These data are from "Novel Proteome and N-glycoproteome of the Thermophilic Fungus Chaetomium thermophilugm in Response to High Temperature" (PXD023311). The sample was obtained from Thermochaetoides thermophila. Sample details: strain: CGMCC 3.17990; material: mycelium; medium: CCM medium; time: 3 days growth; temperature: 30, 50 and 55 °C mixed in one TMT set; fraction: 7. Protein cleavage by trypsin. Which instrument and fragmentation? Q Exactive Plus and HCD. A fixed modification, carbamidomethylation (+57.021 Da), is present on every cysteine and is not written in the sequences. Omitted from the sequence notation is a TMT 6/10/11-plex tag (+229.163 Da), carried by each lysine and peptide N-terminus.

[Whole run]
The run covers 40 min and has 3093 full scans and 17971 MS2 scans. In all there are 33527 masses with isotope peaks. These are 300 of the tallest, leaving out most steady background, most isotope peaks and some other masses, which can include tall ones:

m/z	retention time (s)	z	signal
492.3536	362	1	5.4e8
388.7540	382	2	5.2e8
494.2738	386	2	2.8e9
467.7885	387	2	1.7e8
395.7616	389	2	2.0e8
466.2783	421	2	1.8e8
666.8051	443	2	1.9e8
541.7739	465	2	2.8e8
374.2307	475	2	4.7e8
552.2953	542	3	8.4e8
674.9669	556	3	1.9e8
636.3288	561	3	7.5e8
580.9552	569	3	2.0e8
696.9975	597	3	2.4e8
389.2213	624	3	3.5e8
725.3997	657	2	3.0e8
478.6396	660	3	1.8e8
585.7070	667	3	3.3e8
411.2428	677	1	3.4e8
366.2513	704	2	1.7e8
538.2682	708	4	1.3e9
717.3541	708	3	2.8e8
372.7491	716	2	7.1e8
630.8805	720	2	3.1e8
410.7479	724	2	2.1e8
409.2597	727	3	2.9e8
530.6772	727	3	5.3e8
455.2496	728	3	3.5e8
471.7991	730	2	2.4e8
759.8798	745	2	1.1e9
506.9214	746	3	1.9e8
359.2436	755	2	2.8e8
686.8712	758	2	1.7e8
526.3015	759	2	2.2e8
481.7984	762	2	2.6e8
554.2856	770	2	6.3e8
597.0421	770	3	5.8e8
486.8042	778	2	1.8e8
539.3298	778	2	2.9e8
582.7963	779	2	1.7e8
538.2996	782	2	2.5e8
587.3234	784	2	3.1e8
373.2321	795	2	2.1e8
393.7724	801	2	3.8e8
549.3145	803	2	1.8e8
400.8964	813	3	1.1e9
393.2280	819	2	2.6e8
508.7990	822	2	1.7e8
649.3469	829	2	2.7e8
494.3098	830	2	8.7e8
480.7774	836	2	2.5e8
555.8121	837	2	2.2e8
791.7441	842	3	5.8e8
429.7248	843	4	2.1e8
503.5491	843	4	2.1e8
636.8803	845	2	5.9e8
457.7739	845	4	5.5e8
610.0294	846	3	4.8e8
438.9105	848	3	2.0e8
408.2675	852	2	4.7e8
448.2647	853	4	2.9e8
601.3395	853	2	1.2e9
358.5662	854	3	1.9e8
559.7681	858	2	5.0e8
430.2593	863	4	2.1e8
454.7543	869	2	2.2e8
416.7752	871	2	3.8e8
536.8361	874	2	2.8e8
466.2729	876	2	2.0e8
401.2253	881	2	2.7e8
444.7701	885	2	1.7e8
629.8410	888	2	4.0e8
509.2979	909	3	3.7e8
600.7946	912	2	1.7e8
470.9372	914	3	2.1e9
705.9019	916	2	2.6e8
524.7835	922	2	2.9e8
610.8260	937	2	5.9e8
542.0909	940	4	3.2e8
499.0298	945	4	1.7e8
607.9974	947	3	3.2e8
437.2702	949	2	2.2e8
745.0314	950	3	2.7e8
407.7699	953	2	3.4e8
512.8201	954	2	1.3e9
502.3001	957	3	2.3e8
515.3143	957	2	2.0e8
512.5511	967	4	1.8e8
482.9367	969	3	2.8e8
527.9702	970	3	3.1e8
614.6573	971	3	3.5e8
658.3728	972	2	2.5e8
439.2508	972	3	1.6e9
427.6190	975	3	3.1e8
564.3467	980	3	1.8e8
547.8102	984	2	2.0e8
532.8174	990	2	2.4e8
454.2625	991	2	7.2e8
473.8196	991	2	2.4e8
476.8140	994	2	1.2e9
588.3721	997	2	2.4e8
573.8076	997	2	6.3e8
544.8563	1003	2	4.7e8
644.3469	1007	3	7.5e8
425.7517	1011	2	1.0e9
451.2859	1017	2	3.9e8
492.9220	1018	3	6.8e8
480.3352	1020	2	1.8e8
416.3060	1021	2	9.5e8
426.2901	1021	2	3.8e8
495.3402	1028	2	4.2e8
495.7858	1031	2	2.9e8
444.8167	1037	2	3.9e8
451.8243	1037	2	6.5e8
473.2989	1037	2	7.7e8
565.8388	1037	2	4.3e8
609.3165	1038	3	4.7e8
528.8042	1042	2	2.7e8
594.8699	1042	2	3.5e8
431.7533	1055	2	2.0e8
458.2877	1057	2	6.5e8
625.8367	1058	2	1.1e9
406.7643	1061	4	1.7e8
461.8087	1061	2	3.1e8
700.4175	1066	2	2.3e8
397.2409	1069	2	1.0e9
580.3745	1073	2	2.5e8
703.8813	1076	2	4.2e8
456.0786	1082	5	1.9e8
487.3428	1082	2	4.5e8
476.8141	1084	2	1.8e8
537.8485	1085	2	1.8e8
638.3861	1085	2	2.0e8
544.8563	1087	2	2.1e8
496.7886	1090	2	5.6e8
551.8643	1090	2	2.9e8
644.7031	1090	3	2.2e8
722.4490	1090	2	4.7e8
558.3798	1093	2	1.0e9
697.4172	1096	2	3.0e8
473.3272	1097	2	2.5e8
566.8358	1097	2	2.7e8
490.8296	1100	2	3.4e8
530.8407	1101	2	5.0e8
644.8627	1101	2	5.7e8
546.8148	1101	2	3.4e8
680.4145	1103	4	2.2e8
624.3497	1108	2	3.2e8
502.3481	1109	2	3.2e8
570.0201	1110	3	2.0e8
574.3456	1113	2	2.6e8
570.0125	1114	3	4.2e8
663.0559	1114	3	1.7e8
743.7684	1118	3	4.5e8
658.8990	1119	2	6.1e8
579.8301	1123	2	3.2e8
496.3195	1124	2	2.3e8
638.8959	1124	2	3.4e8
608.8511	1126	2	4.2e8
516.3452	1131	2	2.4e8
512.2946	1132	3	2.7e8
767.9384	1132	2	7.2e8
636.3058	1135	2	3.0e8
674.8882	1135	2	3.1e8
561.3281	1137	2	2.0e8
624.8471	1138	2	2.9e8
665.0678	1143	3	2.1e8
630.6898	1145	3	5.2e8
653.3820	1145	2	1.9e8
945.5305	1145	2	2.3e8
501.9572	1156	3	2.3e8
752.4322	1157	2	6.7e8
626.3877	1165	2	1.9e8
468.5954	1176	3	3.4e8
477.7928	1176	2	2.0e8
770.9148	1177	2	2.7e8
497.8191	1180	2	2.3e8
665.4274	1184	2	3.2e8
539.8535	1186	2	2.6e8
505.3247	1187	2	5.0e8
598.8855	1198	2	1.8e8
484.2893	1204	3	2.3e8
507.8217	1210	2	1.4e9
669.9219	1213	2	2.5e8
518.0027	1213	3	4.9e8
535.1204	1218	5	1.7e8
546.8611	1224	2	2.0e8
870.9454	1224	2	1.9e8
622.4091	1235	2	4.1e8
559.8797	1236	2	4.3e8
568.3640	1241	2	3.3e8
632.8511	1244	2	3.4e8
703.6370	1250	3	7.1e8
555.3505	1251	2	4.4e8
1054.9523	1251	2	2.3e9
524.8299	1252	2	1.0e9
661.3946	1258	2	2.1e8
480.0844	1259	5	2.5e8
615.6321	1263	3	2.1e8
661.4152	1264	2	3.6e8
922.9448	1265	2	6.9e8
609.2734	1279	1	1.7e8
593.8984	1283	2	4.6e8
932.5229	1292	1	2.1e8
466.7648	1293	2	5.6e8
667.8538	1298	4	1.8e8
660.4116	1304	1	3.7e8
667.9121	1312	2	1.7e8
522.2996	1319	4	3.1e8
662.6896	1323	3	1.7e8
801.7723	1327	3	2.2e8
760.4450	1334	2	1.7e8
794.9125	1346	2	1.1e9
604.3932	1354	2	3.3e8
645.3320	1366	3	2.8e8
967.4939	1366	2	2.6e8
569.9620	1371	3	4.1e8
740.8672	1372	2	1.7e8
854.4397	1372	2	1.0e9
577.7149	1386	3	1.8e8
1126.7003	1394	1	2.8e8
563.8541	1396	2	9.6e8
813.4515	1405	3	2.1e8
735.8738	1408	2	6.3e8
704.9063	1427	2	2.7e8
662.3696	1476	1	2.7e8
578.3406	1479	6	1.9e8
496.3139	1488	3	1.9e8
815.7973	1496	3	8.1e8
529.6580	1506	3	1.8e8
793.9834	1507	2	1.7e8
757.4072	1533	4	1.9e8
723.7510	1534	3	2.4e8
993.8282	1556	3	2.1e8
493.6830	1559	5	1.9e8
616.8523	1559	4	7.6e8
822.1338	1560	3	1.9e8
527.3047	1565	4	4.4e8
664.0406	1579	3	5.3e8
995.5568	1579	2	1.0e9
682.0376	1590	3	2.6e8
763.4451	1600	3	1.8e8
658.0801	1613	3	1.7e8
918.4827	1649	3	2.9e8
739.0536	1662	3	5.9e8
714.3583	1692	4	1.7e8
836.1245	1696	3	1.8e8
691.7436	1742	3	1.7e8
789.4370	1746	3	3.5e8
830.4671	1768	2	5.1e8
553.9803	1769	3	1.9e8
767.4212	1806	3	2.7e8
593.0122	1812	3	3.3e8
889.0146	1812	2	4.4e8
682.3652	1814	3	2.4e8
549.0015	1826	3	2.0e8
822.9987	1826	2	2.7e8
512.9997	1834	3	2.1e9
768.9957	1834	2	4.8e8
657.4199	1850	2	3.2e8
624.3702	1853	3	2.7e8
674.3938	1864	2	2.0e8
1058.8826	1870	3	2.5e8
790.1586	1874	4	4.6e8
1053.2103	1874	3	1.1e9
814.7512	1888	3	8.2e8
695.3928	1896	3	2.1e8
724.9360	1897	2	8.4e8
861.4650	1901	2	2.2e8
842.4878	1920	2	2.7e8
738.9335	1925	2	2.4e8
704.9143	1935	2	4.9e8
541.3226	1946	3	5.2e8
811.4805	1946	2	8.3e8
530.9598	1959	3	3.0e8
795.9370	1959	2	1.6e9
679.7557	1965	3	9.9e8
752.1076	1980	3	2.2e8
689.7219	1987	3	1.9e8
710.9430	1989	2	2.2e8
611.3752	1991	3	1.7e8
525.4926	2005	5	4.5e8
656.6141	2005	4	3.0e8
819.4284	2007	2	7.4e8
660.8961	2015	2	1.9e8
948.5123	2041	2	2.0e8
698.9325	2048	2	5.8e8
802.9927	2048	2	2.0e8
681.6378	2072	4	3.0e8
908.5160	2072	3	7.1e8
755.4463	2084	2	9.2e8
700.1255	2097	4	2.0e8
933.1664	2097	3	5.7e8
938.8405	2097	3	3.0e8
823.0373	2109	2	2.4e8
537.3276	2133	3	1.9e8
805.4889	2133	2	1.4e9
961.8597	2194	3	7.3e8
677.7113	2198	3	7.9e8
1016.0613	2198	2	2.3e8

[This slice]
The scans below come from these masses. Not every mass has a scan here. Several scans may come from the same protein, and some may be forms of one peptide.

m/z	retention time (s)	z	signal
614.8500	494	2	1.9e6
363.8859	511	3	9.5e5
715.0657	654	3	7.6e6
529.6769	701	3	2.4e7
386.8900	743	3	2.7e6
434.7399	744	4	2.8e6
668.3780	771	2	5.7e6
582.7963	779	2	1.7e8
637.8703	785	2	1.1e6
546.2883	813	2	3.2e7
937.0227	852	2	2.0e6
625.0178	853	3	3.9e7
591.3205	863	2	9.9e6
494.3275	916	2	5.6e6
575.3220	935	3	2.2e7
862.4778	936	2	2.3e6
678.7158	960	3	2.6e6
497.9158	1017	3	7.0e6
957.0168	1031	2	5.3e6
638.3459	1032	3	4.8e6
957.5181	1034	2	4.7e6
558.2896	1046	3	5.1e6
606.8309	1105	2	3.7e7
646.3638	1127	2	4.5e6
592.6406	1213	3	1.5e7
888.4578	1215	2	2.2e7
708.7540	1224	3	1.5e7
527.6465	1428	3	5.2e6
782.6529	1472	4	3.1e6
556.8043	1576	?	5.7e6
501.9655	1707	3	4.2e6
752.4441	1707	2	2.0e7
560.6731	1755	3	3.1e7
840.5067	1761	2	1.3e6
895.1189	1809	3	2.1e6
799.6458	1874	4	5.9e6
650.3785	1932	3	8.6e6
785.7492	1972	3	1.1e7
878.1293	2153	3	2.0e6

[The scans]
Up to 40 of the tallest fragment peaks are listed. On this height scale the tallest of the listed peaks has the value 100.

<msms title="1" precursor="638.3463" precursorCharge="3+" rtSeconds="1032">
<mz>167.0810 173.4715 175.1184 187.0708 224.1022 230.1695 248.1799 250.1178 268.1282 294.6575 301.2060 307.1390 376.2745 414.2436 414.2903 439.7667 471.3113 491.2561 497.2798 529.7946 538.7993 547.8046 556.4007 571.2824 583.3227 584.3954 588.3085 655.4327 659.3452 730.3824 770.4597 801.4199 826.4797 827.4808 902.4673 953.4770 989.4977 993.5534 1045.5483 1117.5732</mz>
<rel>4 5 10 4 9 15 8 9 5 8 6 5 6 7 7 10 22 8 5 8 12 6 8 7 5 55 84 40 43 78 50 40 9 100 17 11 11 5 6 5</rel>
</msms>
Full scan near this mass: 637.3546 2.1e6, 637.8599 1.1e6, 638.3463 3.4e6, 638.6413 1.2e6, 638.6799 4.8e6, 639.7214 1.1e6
Shortlist:
1. ALGIADGPSTAAAPTGSAR | 0.99
Peak annotations: y1+ (175.1184), int. AD (187.0708), tag ion (230.1695), y6++ (294.6575), b1+ (301.2060), b2+ (414.2903), b3+ (471.3113), y5+ (491.2561), a4+ (556.4007), y6-NH3+ (571.2824), b4+ (584.3954), y6+ (588.3085), b5+ (655.4327), y7+ (659.3452), y8+ (730.3824), b6+ (770.4597), y9+ (801.4199), b7+ (827.4808), y10+ (902.4673), y11+ (989.4977), b9-H2O+ (993.5534)

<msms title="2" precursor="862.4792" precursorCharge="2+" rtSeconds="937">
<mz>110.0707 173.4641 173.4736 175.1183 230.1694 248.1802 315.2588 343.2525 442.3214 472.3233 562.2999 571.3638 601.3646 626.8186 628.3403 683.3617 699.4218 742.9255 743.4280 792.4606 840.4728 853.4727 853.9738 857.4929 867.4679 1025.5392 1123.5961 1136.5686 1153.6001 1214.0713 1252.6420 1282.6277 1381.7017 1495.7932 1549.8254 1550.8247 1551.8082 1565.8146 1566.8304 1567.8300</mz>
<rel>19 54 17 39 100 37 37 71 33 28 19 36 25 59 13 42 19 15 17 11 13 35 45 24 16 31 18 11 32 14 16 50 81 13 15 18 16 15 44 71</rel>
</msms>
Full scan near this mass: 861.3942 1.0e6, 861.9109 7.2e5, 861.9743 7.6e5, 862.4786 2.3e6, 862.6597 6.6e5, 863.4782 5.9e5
Shortlist:
1. IVEQGTHEELIAR | 0.99
Peak annotations: imm H (110.0707), y1+ (175.1183), tag ion (230.1694), a1+ (315.2588), b1+ (343.2525), b2+ (442.3214), y4+ (472.3233), b8++ (562.2999), b3+ (571.3638), y5+ (601.3646), b9++ (626.8186), b10++ (683.3617), b4+ (699.4218), b6-NH3+ (840.4728), p-H2O++ (853.4727), p-NH3++ (853.9738), b6+ (857.4929), y7+ (867.4679), y9+ (1025.5392), b8+ (1123.5961), y10-NH3+ (1136.5686), y10+ (1153.6001), b9+ (1252.6420), y11+ (1282.6277), y12+ (1381.7017), b12+ (1549.8254), b12+ M+1 (1550.8247)

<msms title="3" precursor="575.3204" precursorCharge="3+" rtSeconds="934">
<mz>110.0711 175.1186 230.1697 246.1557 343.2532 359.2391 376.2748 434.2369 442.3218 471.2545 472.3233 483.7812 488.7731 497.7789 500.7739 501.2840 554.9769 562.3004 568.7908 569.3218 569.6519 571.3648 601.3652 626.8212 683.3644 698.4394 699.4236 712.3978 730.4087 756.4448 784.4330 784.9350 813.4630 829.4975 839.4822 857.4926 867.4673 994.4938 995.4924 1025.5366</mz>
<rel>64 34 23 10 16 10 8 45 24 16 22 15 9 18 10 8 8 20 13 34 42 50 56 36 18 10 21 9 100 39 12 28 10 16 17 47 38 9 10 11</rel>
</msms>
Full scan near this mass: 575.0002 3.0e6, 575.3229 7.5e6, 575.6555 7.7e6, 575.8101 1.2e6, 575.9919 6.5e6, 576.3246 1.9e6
The same neutral mass as scan 2, at another charge and at about the same time. The peaks in common include that scan's b8++, b9++, b10++, y1+, y4+, y5+, y7+ and y9+.
Shortlist:
1. IVEQGTHEELIAR | 0.99
Peak annotations: imm H (110.0711), y1+ (175.1186), tag ion (230.1697), y2+ (246.1557), b1+ (343.2532), y3+ (359.2391), y7++ (434.2369), b2+ (442.3218), y4+ (472.3233), b7-H2O++ (488.7731), b7++ (497.7789), b8++ (562.3004), y10-NH3++ (568.7908), p-H2O+++ (569.3218), p-NH3+++ (569.6519), b3+ (571.3648), y5+ (601.3652), b9++ (626.8212), b10++ (683.3644), b4+ (699.4236), y6-H2O+ (712.3978), y6+ (730.4087), b5+ (756.4448), a6+ (829.4975), b6-H2O+ (839.4822), b6+ (857.4926), y7+ (867.4673), y9+ (1025.5366)

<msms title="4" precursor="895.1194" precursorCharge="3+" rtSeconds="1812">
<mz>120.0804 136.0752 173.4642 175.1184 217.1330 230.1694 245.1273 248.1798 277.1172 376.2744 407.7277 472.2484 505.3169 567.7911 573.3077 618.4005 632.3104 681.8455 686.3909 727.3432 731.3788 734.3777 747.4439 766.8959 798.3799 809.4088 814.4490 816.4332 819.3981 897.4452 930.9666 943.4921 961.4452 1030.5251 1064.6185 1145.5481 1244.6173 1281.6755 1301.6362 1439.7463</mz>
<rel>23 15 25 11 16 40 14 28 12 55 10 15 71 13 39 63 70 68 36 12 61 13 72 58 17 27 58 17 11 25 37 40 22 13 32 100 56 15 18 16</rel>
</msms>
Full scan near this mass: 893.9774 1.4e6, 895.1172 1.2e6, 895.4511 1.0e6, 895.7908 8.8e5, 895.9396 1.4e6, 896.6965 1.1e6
Shortlist:
1. VEDLQESDVGTGCGLFEIEK | 0.99
Peak annotations: imm F (120.0804), tag ion (230.1694), int. FE (277.1172), y1+ (376.2744), y2+ (505.3169), b3+ (573.3077), y3+ (618.4005), b4+ (686.3909), y4+ (747.4439), b5+ (814.4490), b6+ (943.4921), b7+ (1030.5251), y7+ (1064.6185), b8+ (1145.5481), b9+ (1244.6173), y9+ (1281.6755), b10+ (1301.6362), y11+ (1439.7463)

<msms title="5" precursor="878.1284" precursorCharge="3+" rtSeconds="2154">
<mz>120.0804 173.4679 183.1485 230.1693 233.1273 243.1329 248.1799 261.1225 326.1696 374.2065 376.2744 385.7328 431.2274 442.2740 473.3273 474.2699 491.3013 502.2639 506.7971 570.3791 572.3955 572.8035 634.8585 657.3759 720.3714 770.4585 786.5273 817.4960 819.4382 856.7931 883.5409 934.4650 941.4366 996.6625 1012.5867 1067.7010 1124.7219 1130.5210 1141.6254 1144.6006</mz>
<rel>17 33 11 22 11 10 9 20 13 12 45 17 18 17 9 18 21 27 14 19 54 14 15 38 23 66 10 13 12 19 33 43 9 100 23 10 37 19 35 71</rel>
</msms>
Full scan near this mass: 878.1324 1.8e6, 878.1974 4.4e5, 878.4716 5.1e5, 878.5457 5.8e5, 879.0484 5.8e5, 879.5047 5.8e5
Shortlist:
1. DALQIIEEISM[+15.9949]PIDVNDDK | 0.99
Peak annotations: tag ion (230.1693), int. IE (243.1329), int. PID (326.1696), y1+ (376.2744), y2-NH3+ (474.2699), y2+ (491.3013), y8++ (572.8035), b4+ (657.3759), y4+ (720.3714), b5+ (770.4585), y5+ (819.4382), p-CH4SO+++ (856.7931), b6+ (883.5409), y6+ (934.4650), b7+ (1012.5867), b8+ (1141.6254), y8+ (1144.6006)

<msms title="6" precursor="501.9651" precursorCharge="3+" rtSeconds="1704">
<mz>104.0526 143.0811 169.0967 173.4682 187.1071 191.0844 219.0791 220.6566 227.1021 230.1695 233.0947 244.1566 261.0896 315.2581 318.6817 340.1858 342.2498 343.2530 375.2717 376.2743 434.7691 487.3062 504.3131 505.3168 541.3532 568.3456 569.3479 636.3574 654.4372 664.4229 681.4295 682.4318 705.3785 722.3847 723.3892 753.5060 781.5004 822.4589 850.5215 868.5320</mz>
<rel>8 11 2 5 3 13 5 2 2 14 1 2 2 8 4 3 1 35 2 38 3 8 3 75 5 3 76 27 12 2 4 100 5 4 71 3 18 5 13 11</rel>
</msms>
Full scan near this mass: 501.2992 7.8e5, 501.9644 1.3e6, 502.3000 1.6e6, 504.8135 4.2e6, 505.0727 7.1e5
Shortlist:
1. IPELVSMEK | 0.99
Peak annotations: imm M (104.0526), int. VS-H2O (169.0967), int. VS (187.1071), int. SM-CO (191.0844), int. SM (219.0791), int. PE (227.1021), tag ion (230.1695), int. ME-CO (233.0947), y2-H2O++ (244.1566), int. ME (261.0896), a1+ (315.2581), y3++ (318.6817), int. PEL (340.1858), b1+ (343.2530), y1+ (376.2743), y2-H2O+ (487.3062), y2+ (505.3168), a3+ (541.3532), b3+ (569.3479), y3+ (636.3574), a4+ (654.4372), b4-H2O+ (664.4229), b4+ (682.4318), y4-H2O+ (705.3785), y4+ (723.3892), a5+ (753.5060), b5+ (781.5004), y5+ (822.4589), b6-H2O+ (850.5215), b6+ (868.5320)

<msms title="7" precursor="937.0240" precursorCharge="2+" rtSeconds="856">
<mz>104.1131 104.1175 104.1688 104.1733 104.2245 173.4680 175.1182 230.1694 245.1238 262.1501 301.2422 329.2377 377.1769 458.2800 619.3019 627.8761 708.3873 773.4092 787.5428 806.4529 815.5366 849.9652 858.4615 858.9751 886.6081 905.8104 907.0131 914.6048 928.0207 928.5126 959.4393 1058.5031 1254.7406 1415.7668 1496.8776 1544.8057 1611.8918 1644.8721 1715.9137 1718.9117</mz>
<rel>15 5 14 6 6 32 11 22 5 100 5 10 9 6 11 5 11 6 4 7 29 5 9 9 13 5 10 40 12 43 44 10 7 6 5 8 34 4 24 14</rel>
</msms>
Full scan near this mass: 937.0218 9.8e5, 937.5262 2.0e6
Shortlist:
1. VEKVPGGEIEDSR | 0.99
Peak annotations: y1+ (175.1182), tag ion (230.1694), y2-NH3+ (245.1238), y2+ (262.1501), a1+ (301.2422), b1+ (329.2377), y3+ (377.1769), b2+ (458.2800), y5+ (619.3019), b8++ (627.8761), y11++ (708.3873), a3+ (787.5428), b11++ (806.4529), b3+ (815.5366), b12++ (849.9652), a4+ (886.6081), b4+ (914.6048), p-H2O++ (928.0207), p-NH3++ (928.5126), y9+ (959.4393), y10+ (1058.5031), b8+ (1254.7406), y11+ (1415.7668), b10+ (1496.8776), y12+ (1544.8057), b11+ (1611.8918)

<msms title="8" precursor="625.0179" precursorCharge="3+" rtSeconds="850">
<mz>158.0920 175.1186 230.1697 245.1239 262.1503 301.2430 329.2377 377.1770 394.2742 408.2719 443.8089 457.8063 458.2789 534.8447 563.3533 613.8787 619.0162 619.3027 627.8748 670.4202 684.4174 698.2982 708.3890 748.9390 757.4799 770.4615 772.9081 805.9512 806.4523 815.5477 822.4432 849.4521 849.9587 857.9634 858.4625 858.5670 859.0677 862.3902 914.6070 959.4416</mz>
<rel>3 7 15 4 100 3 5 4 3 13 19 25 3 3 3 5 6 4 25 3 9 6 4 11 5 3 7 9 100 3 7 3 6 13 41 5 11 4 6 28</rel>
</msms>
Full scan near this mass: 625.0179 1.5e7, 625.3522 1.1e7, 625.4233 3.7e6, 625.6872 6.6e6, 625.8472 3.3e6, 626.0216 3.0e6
The same neutral mass as scan 7, in a different charge state and at about the same time. Shared peaks include scan 7's b8++, b11++, y1+, y2+, y3+, y5+, y9+ and y11++.
Shortlist:
1. VEKVPGGEIEDSR | 0.99
Peak annotations: y1-NH3+ (158.0920), y1+ (175.1186), tag ion (230.1697), y2-NH3+ (245.1239), y2+ (262.1503), a1+ (301.2430), b1+ (329.2377), y3+ (377.1770), b3++ (408.2719), b4++ (457.8063), b2+ (458.2789), b6++ (534.8447), b7++ (563.3533), p-H2O+++ (619.0162), y5+ (619.3027), b8++ (627.8748), b9++ (684.4174), y11++ (708.3890), b10++ (748.9390), y12++ (772.9081), b11++ (806.4523), y8+ (862.3902), b4+ (914.6070), y9+ (959.4416)

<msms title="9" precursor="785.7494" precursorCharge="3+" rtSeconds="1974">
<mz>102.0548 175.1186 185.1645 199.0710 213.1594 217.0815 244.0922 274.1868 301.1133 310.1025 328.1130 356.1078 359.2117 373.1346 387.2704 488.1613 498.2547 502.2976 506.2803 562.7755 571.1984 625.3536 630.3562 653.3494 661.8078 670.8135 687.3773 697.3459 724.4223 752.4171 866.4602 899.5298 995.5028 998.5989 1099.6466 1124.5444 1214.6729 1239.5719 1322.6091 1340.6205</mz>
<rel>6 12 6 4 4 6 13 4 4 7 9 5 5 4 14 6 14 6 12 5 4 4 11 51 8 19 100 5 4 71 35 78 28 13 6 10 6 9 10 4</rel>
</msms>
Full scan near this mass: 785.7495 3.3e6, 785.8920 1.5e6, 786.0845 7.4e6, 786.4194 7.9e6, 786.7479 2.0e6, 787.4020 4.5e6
Shortlist: unidentified

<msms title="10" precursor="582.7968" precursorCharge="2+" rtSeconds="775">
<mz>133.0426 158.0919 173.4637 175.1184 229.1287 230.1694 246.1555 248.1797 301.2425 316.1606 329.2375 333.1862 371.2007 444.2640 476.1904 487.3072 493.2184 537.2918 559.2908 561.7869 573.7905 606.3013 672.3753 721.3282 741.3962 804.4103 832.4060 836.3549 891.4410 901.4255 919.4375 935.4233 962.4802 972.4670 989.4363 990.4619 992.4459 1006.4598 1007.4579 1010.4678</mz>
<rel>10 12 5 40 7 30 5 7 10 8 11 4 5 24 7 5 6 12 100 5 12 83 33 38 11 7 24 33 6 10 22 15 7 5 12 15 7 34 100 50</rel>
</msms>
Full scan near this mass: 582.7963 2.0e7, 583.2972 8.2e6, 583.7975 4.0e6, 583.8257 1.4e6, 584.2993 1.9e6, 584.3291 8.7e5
Shortlist:
1. VDDICSAR | 0.99
Peak annotations: imm C(cam) (133.0426), y1-NH3+ (158.0919), y1+ (175.1184), y2-NH3+ (229.1287), tag ion (230.1694), y2+ (246.1555), a1+ (301.2425), y3-NH3+ (316.1606), b1+ (329.2375), y3+ (333.1862), b2+ (444.2640), y4-NH3+ (476.1904), y4+ (493.2184), b3+ (559.2908), p-H2O++ (573.7905), y5+ (606.3013), b4+ (672.3753), y6+ (721.3282), a5+ (804.4103), b5+ (832.4060), y7+ (836.3549), a6+ (891.4410), b6-H2O+ (901.4255), b6+ (919.4375), b7-H2O+ (972.4670)

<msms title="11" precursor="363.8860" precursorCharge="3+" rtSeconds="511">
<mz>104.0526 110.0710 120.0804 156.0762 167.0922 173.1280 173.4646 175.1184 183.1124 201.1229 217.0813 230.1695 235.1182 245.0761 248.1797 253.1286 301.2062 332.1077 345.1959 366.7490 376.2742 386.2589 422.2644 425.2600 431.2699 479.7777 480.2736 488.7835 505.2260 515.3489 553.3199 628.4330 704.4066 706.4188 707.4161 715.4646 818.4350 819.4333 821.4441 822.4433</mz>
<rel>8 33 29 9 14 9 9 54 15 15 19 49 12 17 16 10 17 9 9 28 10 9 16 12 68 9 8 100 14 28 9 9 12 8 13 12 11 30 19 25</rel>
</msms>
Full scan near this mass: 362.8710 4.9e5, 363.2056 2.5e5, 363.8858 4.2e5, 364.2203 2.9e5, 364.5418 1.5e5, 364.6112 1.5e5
Shortlist: unassigned

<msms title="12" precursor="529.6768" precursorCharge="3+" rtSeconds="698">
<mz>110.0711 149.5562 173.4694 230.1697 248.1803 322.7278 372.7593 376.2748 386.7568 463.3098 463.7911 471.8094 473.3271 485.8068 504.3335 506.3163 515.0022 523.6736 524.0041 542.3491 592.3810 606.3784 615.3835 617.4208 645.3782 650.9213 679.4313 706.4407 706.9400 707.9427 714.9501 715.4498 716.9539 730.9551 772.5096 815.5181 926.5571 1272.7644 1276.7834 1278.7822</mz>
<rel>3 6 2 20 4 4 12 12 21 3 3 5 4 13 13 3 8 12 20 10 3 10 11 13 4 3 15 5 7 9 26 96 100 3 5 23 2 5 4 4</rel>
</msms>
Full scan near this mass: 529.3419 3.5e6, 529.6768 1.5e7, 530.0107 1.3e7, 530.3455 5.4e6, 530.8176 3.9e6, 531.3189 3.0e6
Shortlist:
1. GKQPTLQK | 0.99
Peak annotations: tag ion (230.1697), b2++ (322.7278), y1+ (376.2748), b3++ (386.7568), b5++ (485.8068), y2+ (504.3335), p-H2O+++ (523.6736), p-NH3+++ (524.0041), b6++ (542.3491), b7++ (606.3784), y3+ (617.4208), y7++ (650.9213), b3+ (772.5096), y5+ (815.5181), y6-NH3+ (926.5571)

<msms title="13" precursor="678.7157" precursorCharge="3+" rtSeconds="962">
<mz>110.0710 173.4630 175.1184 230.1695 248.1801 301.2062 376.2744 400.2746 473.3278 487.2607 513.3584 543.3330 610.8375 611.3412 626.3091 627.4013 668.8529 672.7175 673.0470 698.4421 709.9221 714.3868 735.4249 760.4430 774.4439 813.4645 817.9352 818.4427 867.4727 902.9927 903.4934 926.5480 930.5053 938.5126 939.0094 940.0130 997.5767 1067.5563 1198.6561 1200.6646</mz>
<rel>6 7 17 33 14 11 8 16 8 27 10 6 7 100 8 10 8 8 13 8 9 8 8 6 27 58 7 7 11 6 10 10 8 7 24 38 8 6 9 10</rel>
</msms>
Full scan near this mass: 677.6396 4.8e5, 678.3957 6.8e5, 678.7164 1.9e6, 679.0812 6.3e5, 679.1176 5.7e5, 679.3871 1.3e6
Shortlist:
1. AVINADTFKEPSQR | 0.99
Peak annotations: y1+ (175.1184), tag ion (230.1695), b1+ (301.2062), b2+ (400.2746), y4+ (487.2607), b3+ (513.3584), y8++ (611.3412), b4+ (627.4013), y9++ (668.8529), p-H2O+++ (672.7175), p-NH3+++ (673.0470), b5+ (698.4421), b9++ (709.9221), int. TFKE (735.4249), b10++ (774.4439), b6+ (813.4645), y12++ (817.9352), y12++ M+1 (818.4427), y13++ (867.4727)

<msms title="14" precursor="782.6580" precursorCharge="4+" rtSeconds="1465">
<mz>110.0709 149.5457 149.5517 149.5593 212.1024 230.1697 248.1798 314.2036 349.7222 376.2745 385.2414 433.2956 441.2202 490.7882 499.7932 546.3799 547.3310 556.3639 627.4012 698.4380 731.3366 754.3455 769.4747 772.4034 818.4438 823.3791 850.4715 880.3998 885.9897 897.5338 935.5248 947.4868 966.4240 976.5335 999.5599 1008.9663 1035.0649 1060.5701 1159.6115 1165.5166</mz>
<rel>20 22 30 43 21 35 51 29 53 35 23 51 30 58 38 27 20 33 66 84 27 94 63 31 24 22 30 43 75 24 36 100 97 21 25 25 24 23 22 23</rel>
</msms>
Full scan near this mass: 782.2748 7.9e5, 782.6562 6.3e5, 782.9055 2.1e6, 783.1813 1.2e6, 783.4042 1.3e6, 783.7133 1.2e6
Shortlist:
1. AAAIAAAQTLSGIGGPSPAQAQPDPTDHER | 0.90
Peak annotations: imm H (110.0709), int. GGP (212.1024), tag ion (230.1697), y3+ (441.2202), b4+ (556.3639), b5+ (627.4012), b6+ (698.4380), y13++ (731.3366), y6+ (754.3455), b7+ (769.4747), y15++ (823.3791), y17++ (880.3998), b8+ (897.5338), y8+ (966.4240), y20++ (1008.9663), y10+ (1165.5166)

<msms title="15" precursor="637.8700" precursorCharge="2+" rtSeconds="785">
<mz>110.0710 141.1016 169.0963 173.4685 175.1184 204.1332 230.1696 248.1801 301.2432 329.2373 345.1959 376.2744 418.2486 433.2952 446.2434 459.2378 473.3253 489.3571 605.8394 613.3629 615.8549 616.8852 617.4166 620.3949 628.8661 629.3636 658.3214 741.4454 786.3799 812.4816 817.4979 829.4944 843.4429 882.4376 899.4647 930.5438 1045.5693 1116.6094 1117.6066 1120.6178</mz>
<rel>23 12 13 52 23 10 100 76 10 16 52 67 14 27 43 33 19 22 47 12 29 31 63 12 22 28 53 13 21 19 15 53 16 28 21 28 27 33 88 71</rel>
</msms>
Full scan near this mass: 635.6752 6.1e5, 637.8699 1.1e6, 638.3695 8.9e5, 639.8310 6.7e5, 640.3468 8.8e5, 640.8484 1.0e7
Shortlist:
1. DTPN[+0.9840]QIK | 0.98
Peak annotations: tag ion (230.1696), b1+ (345.1959), y1+ (376.2744), a2+ (418.2486), b2+ (446.2434), y2+ (489.3571), y3+ (617.4166), p-H2O++ (628.8661), p-H2O++ M+1 (629.3636), b4+ (658.3214), b5+ (786.3799), y5+ (829.4944), b6-NH3+ (882.4376), b6+ (899.4647), y6+ (930.5438)

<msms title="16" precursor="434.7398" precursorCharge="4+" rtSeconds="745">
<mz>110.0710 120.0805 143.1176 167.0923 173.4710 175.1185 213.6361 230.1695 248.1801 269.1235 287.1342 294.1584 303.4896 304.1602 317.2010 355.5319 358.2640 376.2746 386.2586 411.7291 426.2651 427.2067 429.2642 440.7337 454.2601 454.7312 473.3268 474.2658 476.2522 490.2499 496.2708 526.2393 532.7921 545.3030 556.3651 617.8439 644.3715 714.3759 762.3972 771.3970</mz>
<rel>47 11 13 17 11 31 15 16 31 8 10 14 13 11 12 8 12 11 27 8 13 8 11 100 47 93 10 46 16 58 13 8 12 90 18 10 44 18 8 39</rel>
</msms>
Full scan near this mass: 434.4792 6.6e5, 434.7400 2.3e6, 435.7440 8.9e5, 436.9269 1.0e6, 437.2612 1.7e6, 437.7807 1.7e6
Shortlist:
1. SHPYGHALVAGIER | 0.99
Peak annotations: imm H (110.0710), y1+ (175.1185), tag ion (230.1695), y2-NH3+ (287.1342), b6+++ (303.4896), y2+ (304.1602), b1+ (317.2010), a2+ (426.2651), b2+ (454.2601), b6++ (454.7312), y4+ (474.2658), b7++ (490.2499), int. PYGHA (526.2393), y5+ (545.3030), y6+ (644.3715), b4+ (714.3759), b5+ (771.3970)

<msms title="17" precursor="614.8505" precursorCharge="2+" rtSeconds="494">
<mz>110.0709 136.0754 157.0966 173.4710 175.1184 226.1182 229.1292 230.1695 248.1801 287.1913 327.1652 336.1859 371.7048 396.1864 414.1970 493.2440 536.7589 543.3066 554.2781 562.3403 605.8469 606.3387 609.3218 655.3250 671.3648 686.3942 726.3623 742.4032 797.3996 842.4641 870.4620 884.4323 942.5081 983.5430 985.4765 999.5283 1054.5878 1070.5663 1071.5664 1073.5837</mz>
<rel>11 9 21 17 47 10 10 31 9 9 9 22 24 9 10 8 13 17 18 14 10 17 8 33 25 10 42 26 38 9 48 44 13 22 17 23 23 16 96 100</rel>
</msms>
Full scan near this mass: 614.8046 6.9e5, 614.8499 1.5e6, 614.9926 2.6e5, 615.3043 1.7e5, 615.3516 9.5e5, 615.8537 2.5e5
Shortlist:
1. GAGQQAQLAR | 0.99
Peak annotations: y1+ (175.1184), y2-NH3+ (229.1292), tag ion (230.1695), b1+ (287.1913), b4+ (543.3066), p-H2O++ (605.8469), p-NH3++ (606.3387), b5+ (671.3648), y6+ (686.3942), b6+ (742.4032), a7+ (842.4641), b7+ (870.4620), y9+ (942.5081), b8+ (983.5430), b9+ (1054.5878)

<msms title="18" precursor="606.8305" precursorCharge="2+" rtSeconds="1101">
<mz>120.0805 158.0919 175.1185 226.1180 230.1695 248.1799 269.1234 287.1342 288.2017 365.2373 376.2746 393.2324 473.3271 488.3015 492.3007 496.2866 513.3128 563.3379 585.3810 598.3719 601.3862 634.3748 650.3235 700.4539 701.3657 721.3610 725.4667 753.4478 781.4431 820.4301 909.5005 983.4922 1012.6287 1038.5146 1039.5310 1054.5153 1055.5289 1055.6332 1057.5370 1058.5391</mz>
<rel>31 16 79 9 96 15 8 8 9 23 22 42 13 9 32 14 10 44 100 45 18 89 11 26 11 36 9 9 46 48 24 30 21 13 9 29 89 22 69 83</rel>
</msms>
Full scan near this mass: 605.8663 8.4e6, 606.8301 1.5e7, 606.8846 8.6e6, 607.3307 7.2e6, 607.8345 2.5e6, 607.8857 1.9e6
Shortlist:
1. YVAAFQER | 0.99
Peak annotations: imm F (120.0805), y1-NH3+ (158.0919), y1+ (175.1185), tag ion (230.1695), y2-NH3+ (287.1342), a1+ (365.2373), b1+ (393.2324), b2+ (492.3007), b3+ (563.3379), b4+ (634.3748), y5+ (650.3235), y6+ (721.3610), a5+ (753.4478), b5+ (781.4431), y7+ (820.4301), b6+ (909.5005)

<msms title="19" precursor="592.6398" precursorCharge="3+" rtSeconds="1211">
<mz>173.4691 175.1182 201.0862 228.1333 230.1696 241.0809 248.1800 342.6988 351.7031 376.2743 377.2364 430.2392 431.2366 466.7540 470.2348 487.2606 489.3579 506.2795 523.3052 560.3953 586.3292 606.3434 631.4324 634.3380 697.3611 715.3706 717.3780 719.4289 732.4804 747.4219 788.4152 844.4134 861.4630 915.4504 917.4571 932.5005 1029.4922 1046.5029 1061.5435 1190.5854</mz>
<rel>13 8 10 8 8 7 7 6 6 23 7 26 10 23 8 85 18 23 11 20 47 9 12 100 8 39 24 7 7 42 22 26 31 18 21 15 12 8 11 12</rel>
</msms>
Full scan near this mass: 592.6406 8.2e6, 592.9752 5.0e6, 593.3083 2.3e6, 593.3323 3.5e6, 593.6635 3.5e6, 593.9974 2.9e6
Shortlist:
1. FEQINAEEVGPTGR | 0.99
Peak annotations: y1+ (175.1182), int. AE (201.0862), int. IN (228.1333), tag ion (230.1696), b1+ (377.2364), y4+ (430.2392), y5-NH3+ (470.2348), y5+ (487.2606), b2+ (506.2795), y6+ (586.3292), a3+ (606.3434), b3+ (634.3380), y7-H2O+ (697.3611), y7+ (715.3706), a4+ (719.4289), b4+ (747.4219), y8+ (844.4134), b5+ (861.4630), y9+ (915.4504), b6+ (932.5005), y10+ (1029.4922), b7+ (1061.5435), b8+ (1190.5854)
Probable second peptide in the scan: VMAGEAEETAAIK [z=3] - y1+ (376.2743), y2+ (489.3579), y3+ (560.3953), y4+ (631.4324), b5+ (717.3780), y5+ (732.4804), b6+ (788.4152), b7+ (917.4571), b8+ (1046.5029)

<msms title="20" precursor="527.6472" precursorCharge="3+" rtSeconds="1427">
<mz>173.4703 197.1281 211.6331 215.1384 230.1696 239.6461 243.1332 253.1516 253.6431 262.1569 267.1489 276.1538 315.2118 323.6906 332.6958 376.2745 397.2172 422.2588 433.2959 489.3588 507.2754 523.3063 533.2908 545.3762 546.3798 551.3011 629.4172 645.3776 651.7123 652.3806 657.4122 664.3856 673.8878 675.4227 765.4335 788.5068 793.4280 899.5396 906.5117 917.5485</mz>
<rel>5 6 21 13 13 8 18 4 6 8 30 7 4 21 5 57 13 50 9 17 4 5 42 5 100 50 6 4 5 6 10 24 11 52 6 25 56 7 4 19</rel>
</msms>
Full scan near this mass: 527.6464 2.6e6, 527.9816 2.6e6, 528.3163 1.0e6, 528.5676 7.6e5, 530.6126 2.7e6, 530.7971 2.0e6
Shortlist: no reliable match

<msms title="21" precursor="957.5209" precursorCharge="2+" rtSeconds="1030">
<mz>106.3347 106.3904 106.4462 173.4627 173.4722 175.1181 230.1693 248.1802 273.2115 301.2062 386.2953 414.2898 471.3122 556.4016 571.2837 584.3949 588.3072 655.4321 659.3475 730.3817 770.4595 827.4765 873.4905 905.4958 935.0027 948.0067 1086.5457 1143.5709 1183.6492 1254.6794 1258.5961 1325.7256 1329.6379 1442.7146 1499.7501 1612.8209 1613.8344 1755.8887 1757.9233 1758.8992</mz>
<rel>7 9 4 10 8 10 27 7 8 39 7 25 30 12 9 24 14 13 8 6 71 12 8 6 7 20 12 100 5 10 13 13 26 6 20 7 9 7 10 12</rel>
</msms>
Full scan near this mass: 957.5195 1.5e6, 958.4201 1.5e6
Shortlist:
1. ALGIADGPSTAAAPTGSAR as its M+1 isotope | 0.99
Peak annotations: y1+ (175.1181), tag ion (230.1693), a1+ (273.2115), b1+ (301.2062), a2+ (386.2953), b2+ (414.2898), b3+ (471.3122), a4+ (556.4016), y6-NH3+ (571.2837), b4+ (584.3949), y6+ (588.3072), b5+ (655.4321), y7+ (659.3475), y8+ (730.3817), b6+ (770.4595), b7+ (827.4765), p-H2O++ (948.0067), y12+ (1086.5457), y13+ (1143.5709), b11+ (1183.6492), b12+ (1254.6794), y14+ (1258.5961), b13+ (1325.7256), y15+ (1329.6379), y16+ (1442.7146), y17+ (1499.7501), y18+ (1612.8209), y18+ M+1 (1613.8344)

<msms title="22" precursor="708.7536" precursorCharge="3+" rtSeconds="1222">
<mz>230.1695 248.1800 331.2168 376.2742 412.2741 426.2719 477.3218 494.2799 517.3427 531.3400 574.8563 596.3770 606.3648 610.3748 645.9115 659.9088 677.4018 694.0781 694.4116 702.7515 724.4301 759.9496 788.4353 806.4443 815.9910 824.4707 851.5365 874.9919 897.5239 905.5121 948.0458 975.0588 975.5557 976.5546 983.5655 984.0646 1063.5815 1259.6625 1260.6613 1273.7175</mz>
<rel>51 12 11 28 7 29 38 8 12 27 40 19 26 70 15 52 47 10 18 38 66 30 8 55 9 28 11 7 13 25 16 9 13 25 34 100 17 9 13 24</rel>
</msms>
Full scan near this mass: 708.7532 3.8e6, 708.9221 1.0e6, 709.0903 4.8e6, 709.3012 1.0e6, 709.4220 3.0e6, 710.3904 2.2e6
Shortlist:
1. TYKPLSAVEAETK | 0.99
Peak annotations: tag ion (230.1695), b1+ (331.2168), y1+ (376.2742), b3++ (426.2719), y2+ (477.3218), b2+ (494.2799), b5++ (531.3400), b6++ (574.8563), y3+ (606.3648), b7++ (610.3748), b8++ (659.9088), y4+ (677.4018), p-H2O+++ (702.7515), b9++ (724.4301), b10++ (759.9496), y5-H2O+ (788.4353), y5+ (806.4443), y11++ (815.9910), b11++ (824.4707), b3+ (851.5365), b12++ (874.9919), y12++ (897.5239), y6+ (905.5121), y7+ (976.5546), y8+ (1063.5815), y10+ (1273.7175)

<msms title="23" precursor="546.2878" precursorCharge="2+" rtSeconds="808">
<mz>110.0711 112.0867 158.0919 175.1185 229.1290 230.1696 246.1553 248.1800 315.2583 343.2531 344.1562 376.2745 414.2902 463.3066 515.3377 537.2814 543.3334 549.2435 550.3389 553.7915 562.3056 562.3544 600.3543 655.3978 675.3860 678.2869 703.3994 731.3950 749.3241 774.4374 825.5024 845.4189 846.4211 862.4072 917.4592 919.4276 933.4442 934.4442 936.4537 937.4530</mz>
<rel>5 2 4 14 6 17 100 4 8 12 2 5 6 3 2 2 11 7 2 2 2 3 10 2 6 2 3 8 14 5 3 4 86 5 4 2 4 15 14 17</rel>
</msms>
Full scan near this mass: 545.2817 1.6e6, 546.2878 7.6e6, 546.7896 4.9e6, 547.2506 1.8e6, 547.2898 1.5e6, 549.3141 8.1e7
Shortlist:
1. IAEGMDAR | 0.99
Peak annotations: imm R-NH3 (112.0867), y1-NH3+ (158.0919), y1+ (175.1185), y2-NH3+ (229.1290), tag ion (230.1696), y2+ (246.1553), a1+ (315.2583), b1+ (343.2531), y3-NH3+ (344.1562), b2+ (414.2902), a3+ (515.3377), p-H2O++ (537.2814), b3+ (543.3334), y5+ (549.2435), b4+ (600.3543), y6+ (678.2869), a5+ (703.3994), b5+ (731.3950), y7+ (749.3241), b6+ (846.4211), b7+ (917.4592)

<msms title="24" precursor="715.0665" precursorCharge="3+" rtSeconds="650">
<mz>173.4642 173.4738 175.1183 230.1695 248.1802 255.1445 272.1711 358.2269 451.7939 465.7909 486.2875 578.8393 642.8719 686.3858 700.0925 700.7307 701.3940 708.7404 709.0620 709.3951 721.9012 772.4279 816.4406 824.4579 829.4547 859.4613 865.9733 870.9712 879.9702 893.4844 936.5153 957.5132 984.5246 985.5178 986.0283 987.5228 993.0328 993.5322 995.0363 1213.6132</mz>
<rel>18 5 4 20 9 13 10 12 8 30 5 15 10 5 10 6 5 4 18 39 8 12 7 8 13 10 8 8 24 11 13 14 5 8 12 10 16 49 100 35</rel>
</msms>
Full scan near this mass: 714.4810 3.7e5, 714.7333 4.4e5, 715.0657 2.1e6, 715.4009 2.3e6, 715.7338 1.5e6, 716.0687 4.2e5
Shortlist:
1. QQSKPEQSATSQIPR | 0.99
Peak annotations: y1+ (175.1183), tag ion (230.1695), y2-NH3+ (255.1445), y2+ (272.1711), b1+ (358.2269), b4++ (465.7909), b2+ (486.2875), b6++ (578.8393), b7++ (642.8719), b8++ (686.3858), y6+ (701.3940), p-H2O+++ (709.0620), p-NH3+++ (709.3951), b9++ (721.9012), y7+ (772.4279), y13++ (829.4547), y8+ (859.4613), b12-H2O++ (870.9712), b12++ (879.9702), y14++ (893.4844), b13++ (936.5153), y9+ (987.5228), y11+ (1213.6132)

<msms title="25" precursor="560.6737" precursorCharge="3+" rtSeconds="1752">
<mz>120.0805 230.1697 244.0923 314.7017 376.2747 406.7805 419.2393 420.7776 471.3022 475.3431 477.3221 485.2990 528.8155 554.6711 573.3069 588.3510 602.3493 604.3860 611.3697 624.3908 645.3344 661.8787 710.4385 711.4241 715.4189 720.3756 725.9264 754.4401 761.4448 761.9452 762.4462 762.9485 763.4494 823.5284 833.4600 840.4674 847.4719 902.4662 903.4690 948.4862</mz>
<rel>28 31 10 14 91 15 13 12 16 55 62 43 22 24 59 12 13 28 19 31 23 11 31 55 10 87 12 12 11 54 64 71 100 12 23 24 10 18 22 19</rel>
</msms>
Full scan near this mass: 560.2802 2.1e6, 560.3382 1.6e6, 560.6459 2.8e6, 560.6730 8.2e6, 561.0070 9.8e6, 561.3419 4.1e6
Shortlist:
1. LREVIESFTK | 0.99
Peak annotations: imm F (120.0805), tag ion (230.1697), b3++ (314.7017), y1+ (376.2747), b5++ (420.7776), y2+ (477.3221), b6++ (485.2990), b7++ (528.8155), p-H2O+++ (554.6711), b8++ (602.3493), b3-NH3+ (611.3697), y3+ (624.3908), b4-NH3+ (710.4385), y4+ (711.4241), b5-NH3+ (823.5284), y5+ (840.4674)

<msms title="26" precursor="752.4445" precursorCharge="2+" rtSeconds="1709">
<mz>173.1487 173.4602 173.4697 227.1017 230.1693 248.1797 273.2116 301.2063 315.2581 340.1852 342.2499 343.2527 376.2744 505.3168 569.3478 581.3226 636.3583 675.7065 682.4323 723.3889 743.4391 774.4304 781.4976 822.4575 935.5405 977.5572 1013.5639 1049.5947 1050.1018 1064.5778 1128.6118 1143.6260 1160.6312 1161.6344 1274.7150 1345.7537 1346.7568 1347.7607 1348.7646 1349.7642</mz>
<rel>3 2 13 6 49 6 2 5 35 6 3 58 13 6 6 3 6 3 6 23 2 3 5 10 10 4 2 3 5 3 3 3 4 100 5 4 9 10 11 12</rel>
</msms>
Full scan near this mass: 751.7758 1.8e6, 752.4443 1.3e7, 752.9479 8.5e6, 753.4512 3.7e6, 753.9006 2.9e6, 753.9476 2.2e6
Same neutral mass as scan 6, at another charge and at about the same time. Shared peaks include that scan's b3+, b4+, b5+, y1+, y2+, y3+, y4+ and y5+.
Shortlist:
1. IPELVSMEK | 0.99
Peak annotations: int. PE (227.1017), tag ion (230.1693), a1+ (315.2581), int. PEL (340.1852), b1+ (343.2527), y1+ (376.2744), y2+ (505.3168), b3+ (569.3478), y8++ (581.3226), y3+ (636.3583), b4+ (682.4323), y4+ (723.3889), p-H2O++ (743.4391), b5+ (781.4976), y5+ (822.4575), y6+ (935.5405), y7+ (1064.5778), b8+ (1128.6118), y8-H2O+ (1143.6260), y8+ (1161.6344)

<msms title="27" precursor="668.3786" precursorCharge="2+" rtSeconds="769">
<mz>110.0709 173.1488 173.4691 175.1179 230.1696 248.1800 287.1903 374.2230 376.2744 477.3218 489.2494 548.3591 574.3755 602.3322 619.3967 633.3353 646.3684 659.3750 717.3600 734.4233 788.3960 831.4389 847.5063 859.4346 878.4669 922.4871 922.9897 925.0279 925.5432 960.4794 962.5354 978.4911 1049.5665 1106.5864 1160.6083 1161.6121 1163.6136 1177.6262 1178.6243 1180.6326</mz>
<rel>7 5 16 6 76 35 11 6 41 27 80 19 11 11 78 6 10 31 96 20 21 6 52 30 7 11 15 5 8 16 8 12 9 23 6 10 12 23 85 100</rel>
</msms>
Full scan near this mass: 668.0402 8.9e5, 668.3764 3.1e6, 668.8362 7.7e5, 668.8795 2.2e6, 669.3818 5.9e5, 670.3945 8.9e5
Shortlist:
1. GSDLDAATK | 0.99
Peak annotations: tag ion (230.1696), b1+ (287.1903), b2+ (374.2230), y1+ (376.2744), y2+ (477.3218), b3+ (489.2494), y3+ (548.3591), b4+ (602.3322), y4+ (619.3967), p-H2O++ (659.3750), b5+ (717.3600), y5+ (734.4233), b6+ (788.3960), a7+ (831.4389), y6+ (847.5063), b7+ (859.4346), b8+ (960.4794), y7+ (962.5354), y8+ (1049.5665)

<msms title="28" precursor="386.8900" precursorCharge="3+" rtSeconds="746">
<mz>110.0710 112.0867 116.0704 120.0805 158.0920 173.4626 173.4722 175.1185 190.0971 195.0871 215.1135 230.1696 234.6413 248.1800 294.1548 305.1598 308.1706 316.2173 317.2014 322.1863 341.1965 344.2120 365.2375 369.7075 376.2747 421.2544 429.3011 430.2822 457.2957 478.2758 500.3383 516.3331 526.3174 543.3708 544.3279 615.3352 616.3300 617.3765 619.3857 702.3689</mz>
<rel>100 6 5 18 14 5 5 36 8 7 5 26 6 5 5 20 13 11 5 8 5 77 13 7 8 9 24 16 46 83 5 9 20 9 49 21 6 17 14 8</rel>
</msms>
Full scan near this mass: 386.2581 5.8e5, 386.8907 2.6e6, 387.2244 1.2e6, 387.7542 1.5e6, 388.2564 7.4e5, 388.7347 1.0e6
Shortlist:
1. NISHGVFR | 0.99
Peak annotations: imm H (110.0710), imm R-NH3 (112.0867), imm F (120.0805), y1-NH3+ (158.0920), y1+ (175.1185), int. HG (195.0871), tag ion (230.1696), int. HGV (294.1548), y2-NH3+ (305.1598), y5++ (308.1706), a1+ (316.2173), y2+ (322.1863), b4++ (341.1965), b1+ (344.2120), b5++ (369.7075), y3+ (421.2544), a2+ (429.3011), b2+ (457.2957), y4+ (478.2758), a3+ (516.3331), b3-H2O+ (526.3174), b3+ (544.3279), y5+ (615.3352), y6+ (702.3689)

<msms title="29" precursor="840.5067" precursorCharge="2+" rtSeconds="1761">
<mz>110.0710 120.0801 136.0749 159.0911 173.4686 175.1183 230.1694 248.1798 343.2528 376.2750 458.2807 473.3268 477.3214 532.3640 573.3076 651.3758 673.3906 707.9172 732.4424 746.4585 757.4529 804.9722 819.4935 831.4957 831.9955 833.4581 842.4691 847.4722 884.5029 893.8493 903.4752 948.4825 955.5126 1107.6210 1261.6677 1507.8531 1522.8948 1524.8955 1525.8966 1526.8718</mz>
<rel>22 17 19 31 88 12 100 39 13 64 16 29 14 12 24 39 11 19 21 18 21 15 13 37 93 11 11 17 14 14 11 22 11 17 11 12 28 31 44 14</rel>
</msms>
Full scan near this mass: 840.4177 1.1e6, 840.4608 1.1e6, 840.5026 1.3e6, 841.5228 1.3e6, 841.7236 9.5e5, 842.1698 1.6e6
Shortlist:
1. LREVIESFTK | 0.90
Peak annotations: imm F (120.0801), tag ion (230.1694), b1+ (343.2528), y1+ (376.2750), y2+ (477.3214), p-H2O++ (831.4957), p-NH3++ (831.9955)
Probable second peptide in the scan: LDDFIDQEVK [z=2] - b2+ (458.2807), b3+ (573.3076), y4+ (732.4424), b5+ (833.4581), y5+ (847.4722), b6+ (948.4825), y7+ (1107.6210)

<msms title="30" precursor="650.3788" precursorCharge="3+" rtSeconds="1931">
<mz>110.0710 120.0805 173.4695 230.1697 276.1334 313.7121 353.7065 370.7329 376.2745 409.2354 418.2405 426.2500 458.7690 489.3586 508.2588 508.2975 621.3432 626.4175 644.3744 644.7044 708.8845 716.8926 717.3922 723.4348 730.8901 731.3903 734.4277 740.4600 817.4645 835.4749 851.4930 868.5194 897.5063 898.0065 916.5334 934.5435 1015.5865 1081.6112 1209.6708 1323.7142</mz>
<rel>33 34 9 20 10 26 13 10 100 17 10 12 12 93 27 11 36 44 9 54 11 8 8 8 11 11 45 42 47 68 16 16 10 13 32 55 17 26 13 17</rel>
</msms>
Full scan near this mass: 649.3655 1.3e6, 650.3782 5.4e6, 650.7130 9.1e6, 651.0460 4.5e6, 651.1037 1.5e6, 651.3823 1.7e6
Shortlist:
1. YDILTVFQNHIK | 0.99
Peak annotations: imm H (110.0710), imm F (120.0805), tag ion (230.1697), int. FQ (276.1334), y3++ (313.7121), y4++ (370.7329), y1+ (376.2745), y5-NH3++ (426.2500), y2+ (489.3586), b2+ (508.2588), y6++ (508.2975), b3+ (621.3432), y3+ (626.4175), p-H2O+++ (644.3744), p-NH3+++ (644.7044), y4-NH3+ (723.4348), b10++ (730.8901), b10++ M+1 (731.3903), b4+ (734.4277), y4+ (740.4600), b5-H2O+ (817.4645), b5+ (835.4749), y5-NH3+ (851.4930), y5+ (868.5194), b6-H2O+ (916.5334), b6+ (934.5435), y6+ (1015.5865), b7+ (1081.6112), b8+ (1209.6708), b9+ (1323.7142)

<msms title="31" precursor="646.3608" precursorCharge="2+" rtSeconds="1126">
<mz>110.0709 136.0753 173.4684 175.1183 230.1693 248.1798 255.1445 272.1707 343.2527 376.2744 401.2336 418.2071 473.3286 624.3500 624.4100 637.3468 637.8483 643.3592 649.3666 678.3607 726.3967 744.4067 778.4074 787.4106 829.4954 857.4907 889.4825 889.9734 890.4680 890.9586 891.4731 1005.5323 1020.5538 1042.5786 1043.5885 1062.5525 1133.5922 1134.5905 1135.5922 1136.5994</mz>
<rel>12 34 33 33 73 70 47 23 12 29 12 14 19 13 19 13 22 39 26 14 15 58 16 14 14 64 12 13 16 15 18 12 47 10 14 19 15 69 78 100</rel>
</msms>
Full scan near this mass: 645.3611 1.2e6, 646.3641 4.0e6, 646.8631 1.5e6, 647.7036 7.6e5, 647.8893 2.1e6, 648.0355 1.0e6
Shortlist:
1. GNLETIYPR | 0.99
Peak annotations: imm Y (136.0753), y1+ (175.1183), tag ion (230.1693), y2-NH3+ (255.1445), y2+ (272.1707), b2+ (401.2336), y3-NH3+ (418.2071), p-NH3++ (637.8483), b4+ (643.3592), y5+ (649.3666), b5-H2O+ (726.3967), b5+ (744.4067), y6+ (778.4074), a6+ (829.4954), b6+ (857.4907), y8+ (1005.5323), b7+ (1020.5538)

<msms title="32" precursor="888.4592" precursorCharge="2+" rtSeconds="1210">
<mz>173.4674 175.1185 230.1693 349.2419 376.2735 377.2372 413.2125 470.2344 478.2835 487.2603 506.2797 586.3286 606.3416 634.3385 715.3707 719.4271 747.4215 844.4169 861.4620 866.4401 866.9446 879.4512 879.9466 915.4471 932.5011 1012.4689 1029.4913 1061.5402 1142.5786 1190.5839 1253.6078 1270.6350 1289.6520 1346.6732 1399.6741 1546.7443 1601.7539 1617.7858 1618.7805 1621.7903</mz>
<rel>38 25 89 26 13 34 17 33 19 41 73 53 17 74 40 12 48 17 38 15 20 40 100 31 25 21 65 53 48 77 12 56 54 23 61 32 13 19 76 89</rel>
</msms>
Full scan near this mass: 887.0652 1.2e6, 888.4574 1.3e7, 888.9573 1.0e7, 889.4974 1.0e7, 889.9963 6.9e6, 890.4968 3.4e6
Same neutral mass as scan 19, in a different charge state and at about the same time. Shared peaks include scan 19's b8+, y1+, y5+, y6+, y7+, y8+, y9+ and y10+.
Shortlist:
1. FEQINAEEVGPTGR | 0.99
Peak annotations: y1+ (175.1185), tag ion (230.1693), a1+ (349.2419), b1+ (377.2372), y4-NH3+ (413.2125), y5-NH3+ (470.2344), a2+ (478.2835), y5+ (487.2603), b2+ (506.2797), y6+ (586.3286), a3+ (606.3416), b3+ (634.3385), y7+ (715.3707), a4+ (719.4271), b4+ (747.4215), y8+ (844.4169), b5+ (861.4620), p-H2O++ (879.4512), p-NH3++ (879.9466), y9+ (915.4471), b6+ (932.5011), y10-NH3+ (1012.4689), y10+ (1029.4913), b7+ (1061.5402), y11+ (1142.5786), b8+ (1190.5839), y12-NH3+ (1253.6078), y12+ (1270.6350), b9+ (1289.6520), b10+ (1346.6732), y13+ (1399.6741)

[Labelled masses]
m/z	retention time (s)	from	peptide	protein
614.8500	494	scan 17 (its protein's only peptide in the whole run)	GAGQQAQLAR	Putative regulator of chromosome condensation protein (G0S954) (rests on one peptide)
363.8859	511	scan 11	no label	-
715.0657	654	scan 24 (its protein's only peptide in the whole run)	QQSKPEQSATSQIPR	Methylenetetrahydrofolate reductase-like protein (G0SG99) (rests on one peptide)
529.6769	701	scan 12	GKQPTLQK	37S ribosomal protein S35, mitochondrial (G0S0V6)
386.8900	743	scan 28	NISHGVFR	Elongator complex protein 1 (G0S1I1)
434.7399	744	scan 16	SHPYGHALVAGIER	60S ribosomal protein L27 (G0RZE9)
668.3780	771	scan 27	GSDLDAATK	ATP synthase subunit alpha (G0SHR7)
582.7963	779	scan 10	VDDICSAR	T-complex protein 1 subunit gamma (G0RZC0)
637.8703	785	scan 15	DTPN[+0.9840]QIK	Tryptophan--tRNA ligase, cytoplasmic (G0SFE5)
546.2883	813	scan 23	IAEGMDAR	37S ribosomal protein S35, mitochondrial (G0S0V6)
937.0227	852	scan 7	VEKVPGGEIEDSR	T-complex protein 1 subunit gamma (G0RZC0)
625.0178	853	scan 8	VEKVPGGEIEDSR	T-complex protein 1 subunit gamma (G0RZC0)
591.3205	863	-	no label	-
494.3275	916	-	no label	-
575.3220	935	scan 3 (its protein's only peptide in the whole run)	IVEQGTHEELIAR	Uncharacterized protein (G0SG01) (rests on one peptide)
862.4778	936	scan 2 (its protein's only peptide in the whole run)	IVEQGTHEELIAR	Uncharacterized protein (G0SG01) (rests on one peptide)
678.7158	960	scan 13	AVINADTFKEPSQR	60S ribosomal protein L27 (G0RZE9)
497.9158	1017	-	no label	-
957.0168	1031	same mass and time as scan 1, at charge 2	ALGIADGPSTAAAPTGSAR	Uncharacterized protein (G0SEW7)
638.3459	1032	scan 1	ALGIADGPSTAAAPTGSAR	Uncharacterized protein (G0SEW7)
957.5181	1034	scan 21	ALGIADGPSTAAAPTGSAR as its M+1 isotope	Uncharacterized protein (G0SEW7)
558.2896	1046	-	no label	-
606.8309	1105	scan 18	YVAAFQER	Tryptophan--tRNA ligase, cytoplasmic (G0SFE5)
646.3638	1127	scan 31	GNLETIYPR	Elongator complex protein 1 (G0S1I1)
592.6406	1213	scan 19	FEQINAEEVGPTGR	37S ribosomal protein S35, mitochondrial (G0S0V6)
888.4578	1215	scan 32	FEQINAEEVGPTGR	37S ribosomal protein S35, mitochondrial (G0S0V6)
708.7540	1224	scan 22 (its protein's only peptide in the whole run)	TYKPLSAVEAETK	Autophagy-related protein 6 (G0SBT1) (rests on one peptide)
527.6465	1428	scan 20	no label	-
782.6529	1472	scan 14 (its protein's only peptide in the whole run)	AAAIAAAQTLSGIGGPSPAQAQPDPTDHER	Trafficking protein particle complex subunit 12 (G0S734) (rests on one peptide)
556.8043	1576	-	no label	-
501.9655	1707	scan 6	IPELVSMEK	37S ribosomal protein S35, mitochondrial (G0S0V6)
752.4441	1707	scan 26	IPELVSMEK	37S ribosomal protein S35, mitochondrial (G0S0V6)
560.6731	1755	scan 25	LREVIESFTK	ATP synthase subunit alpha (G0SHR7)
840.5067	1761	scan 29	LREVIESFTK	ATP synthase subunit alpha (G0SHR7)
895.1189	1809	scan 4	VEDLQESDVGTGCGLFEIEK	T-complex protein 1 subunit gamma (G0RZC0)
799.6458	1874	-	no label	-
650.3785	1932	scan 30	YDILTVFQNHIK	Uncharacterized protein (G0SEW7)
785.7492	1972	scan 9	no label	-
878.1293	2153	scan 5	DALQIIEEISM[+15.9949]PIDVNDDK	T-complex protein 1 subunit gamma (G0RZC0)

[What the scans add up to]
- Scans 1, 21 and 30: 2 peptides of Uncharacterized protein (CTHT_0059960, G0SEW7, Chaetomium thermophilum). These scans cover residues 87-105 and 331-342 of its 888 residues.
- Scans 4, 5, 7, 8 and 10: 4 peptides of T-complex protein 1 subunit gamma (CTHT_0002430, G0RZC0, Chaetomium thermophilum). These scans cover residues 154-172, 223-235, 357-376 and 540-547 of its 562 residues.
- Scans 6, 12, 19, 23, 26 and 32: 4 peptides of 37S ribosomal protein S35, mitochondrial (CTHT_0011390, G0S0V6, Chaetomium thermophilum). These scans cover residues 74-81, 258-266, 268-275 and 319-332 of its 360 residues.
- Scans 13 and 16: 2 peptides of 60S ribosomal protein L27 (CTHT_0002720, G0RZE9, Chaetomium thermophilum). These scans cover residues 34-47 and 93-106 of its 135 residues.
- Scans 15 and 18: 2 peptides of Tryptophan--tRNA ligase, cytoplasmic (CTHT_0061760, G0SFE5, Chaetomium thermophilum). These scans cover residues 306-312 and 384-391 of its 492 residues.
- Scans 25, 27 and 29: 2 peptides of ATP synthase subunit alpha (CTHT_0073120, G0SHR7, Chaetomium thermophilum). These scans cover residues 448-456 and 538-547 of its 552 residues.
- Scans 28 and 31: 2 peptides of Elongator complex protein 1 (CTHT_0013680, G0S1I1, Chaetomium thermophilum). These scans cover residues 6-13 and 698-706 of its 1329 residues.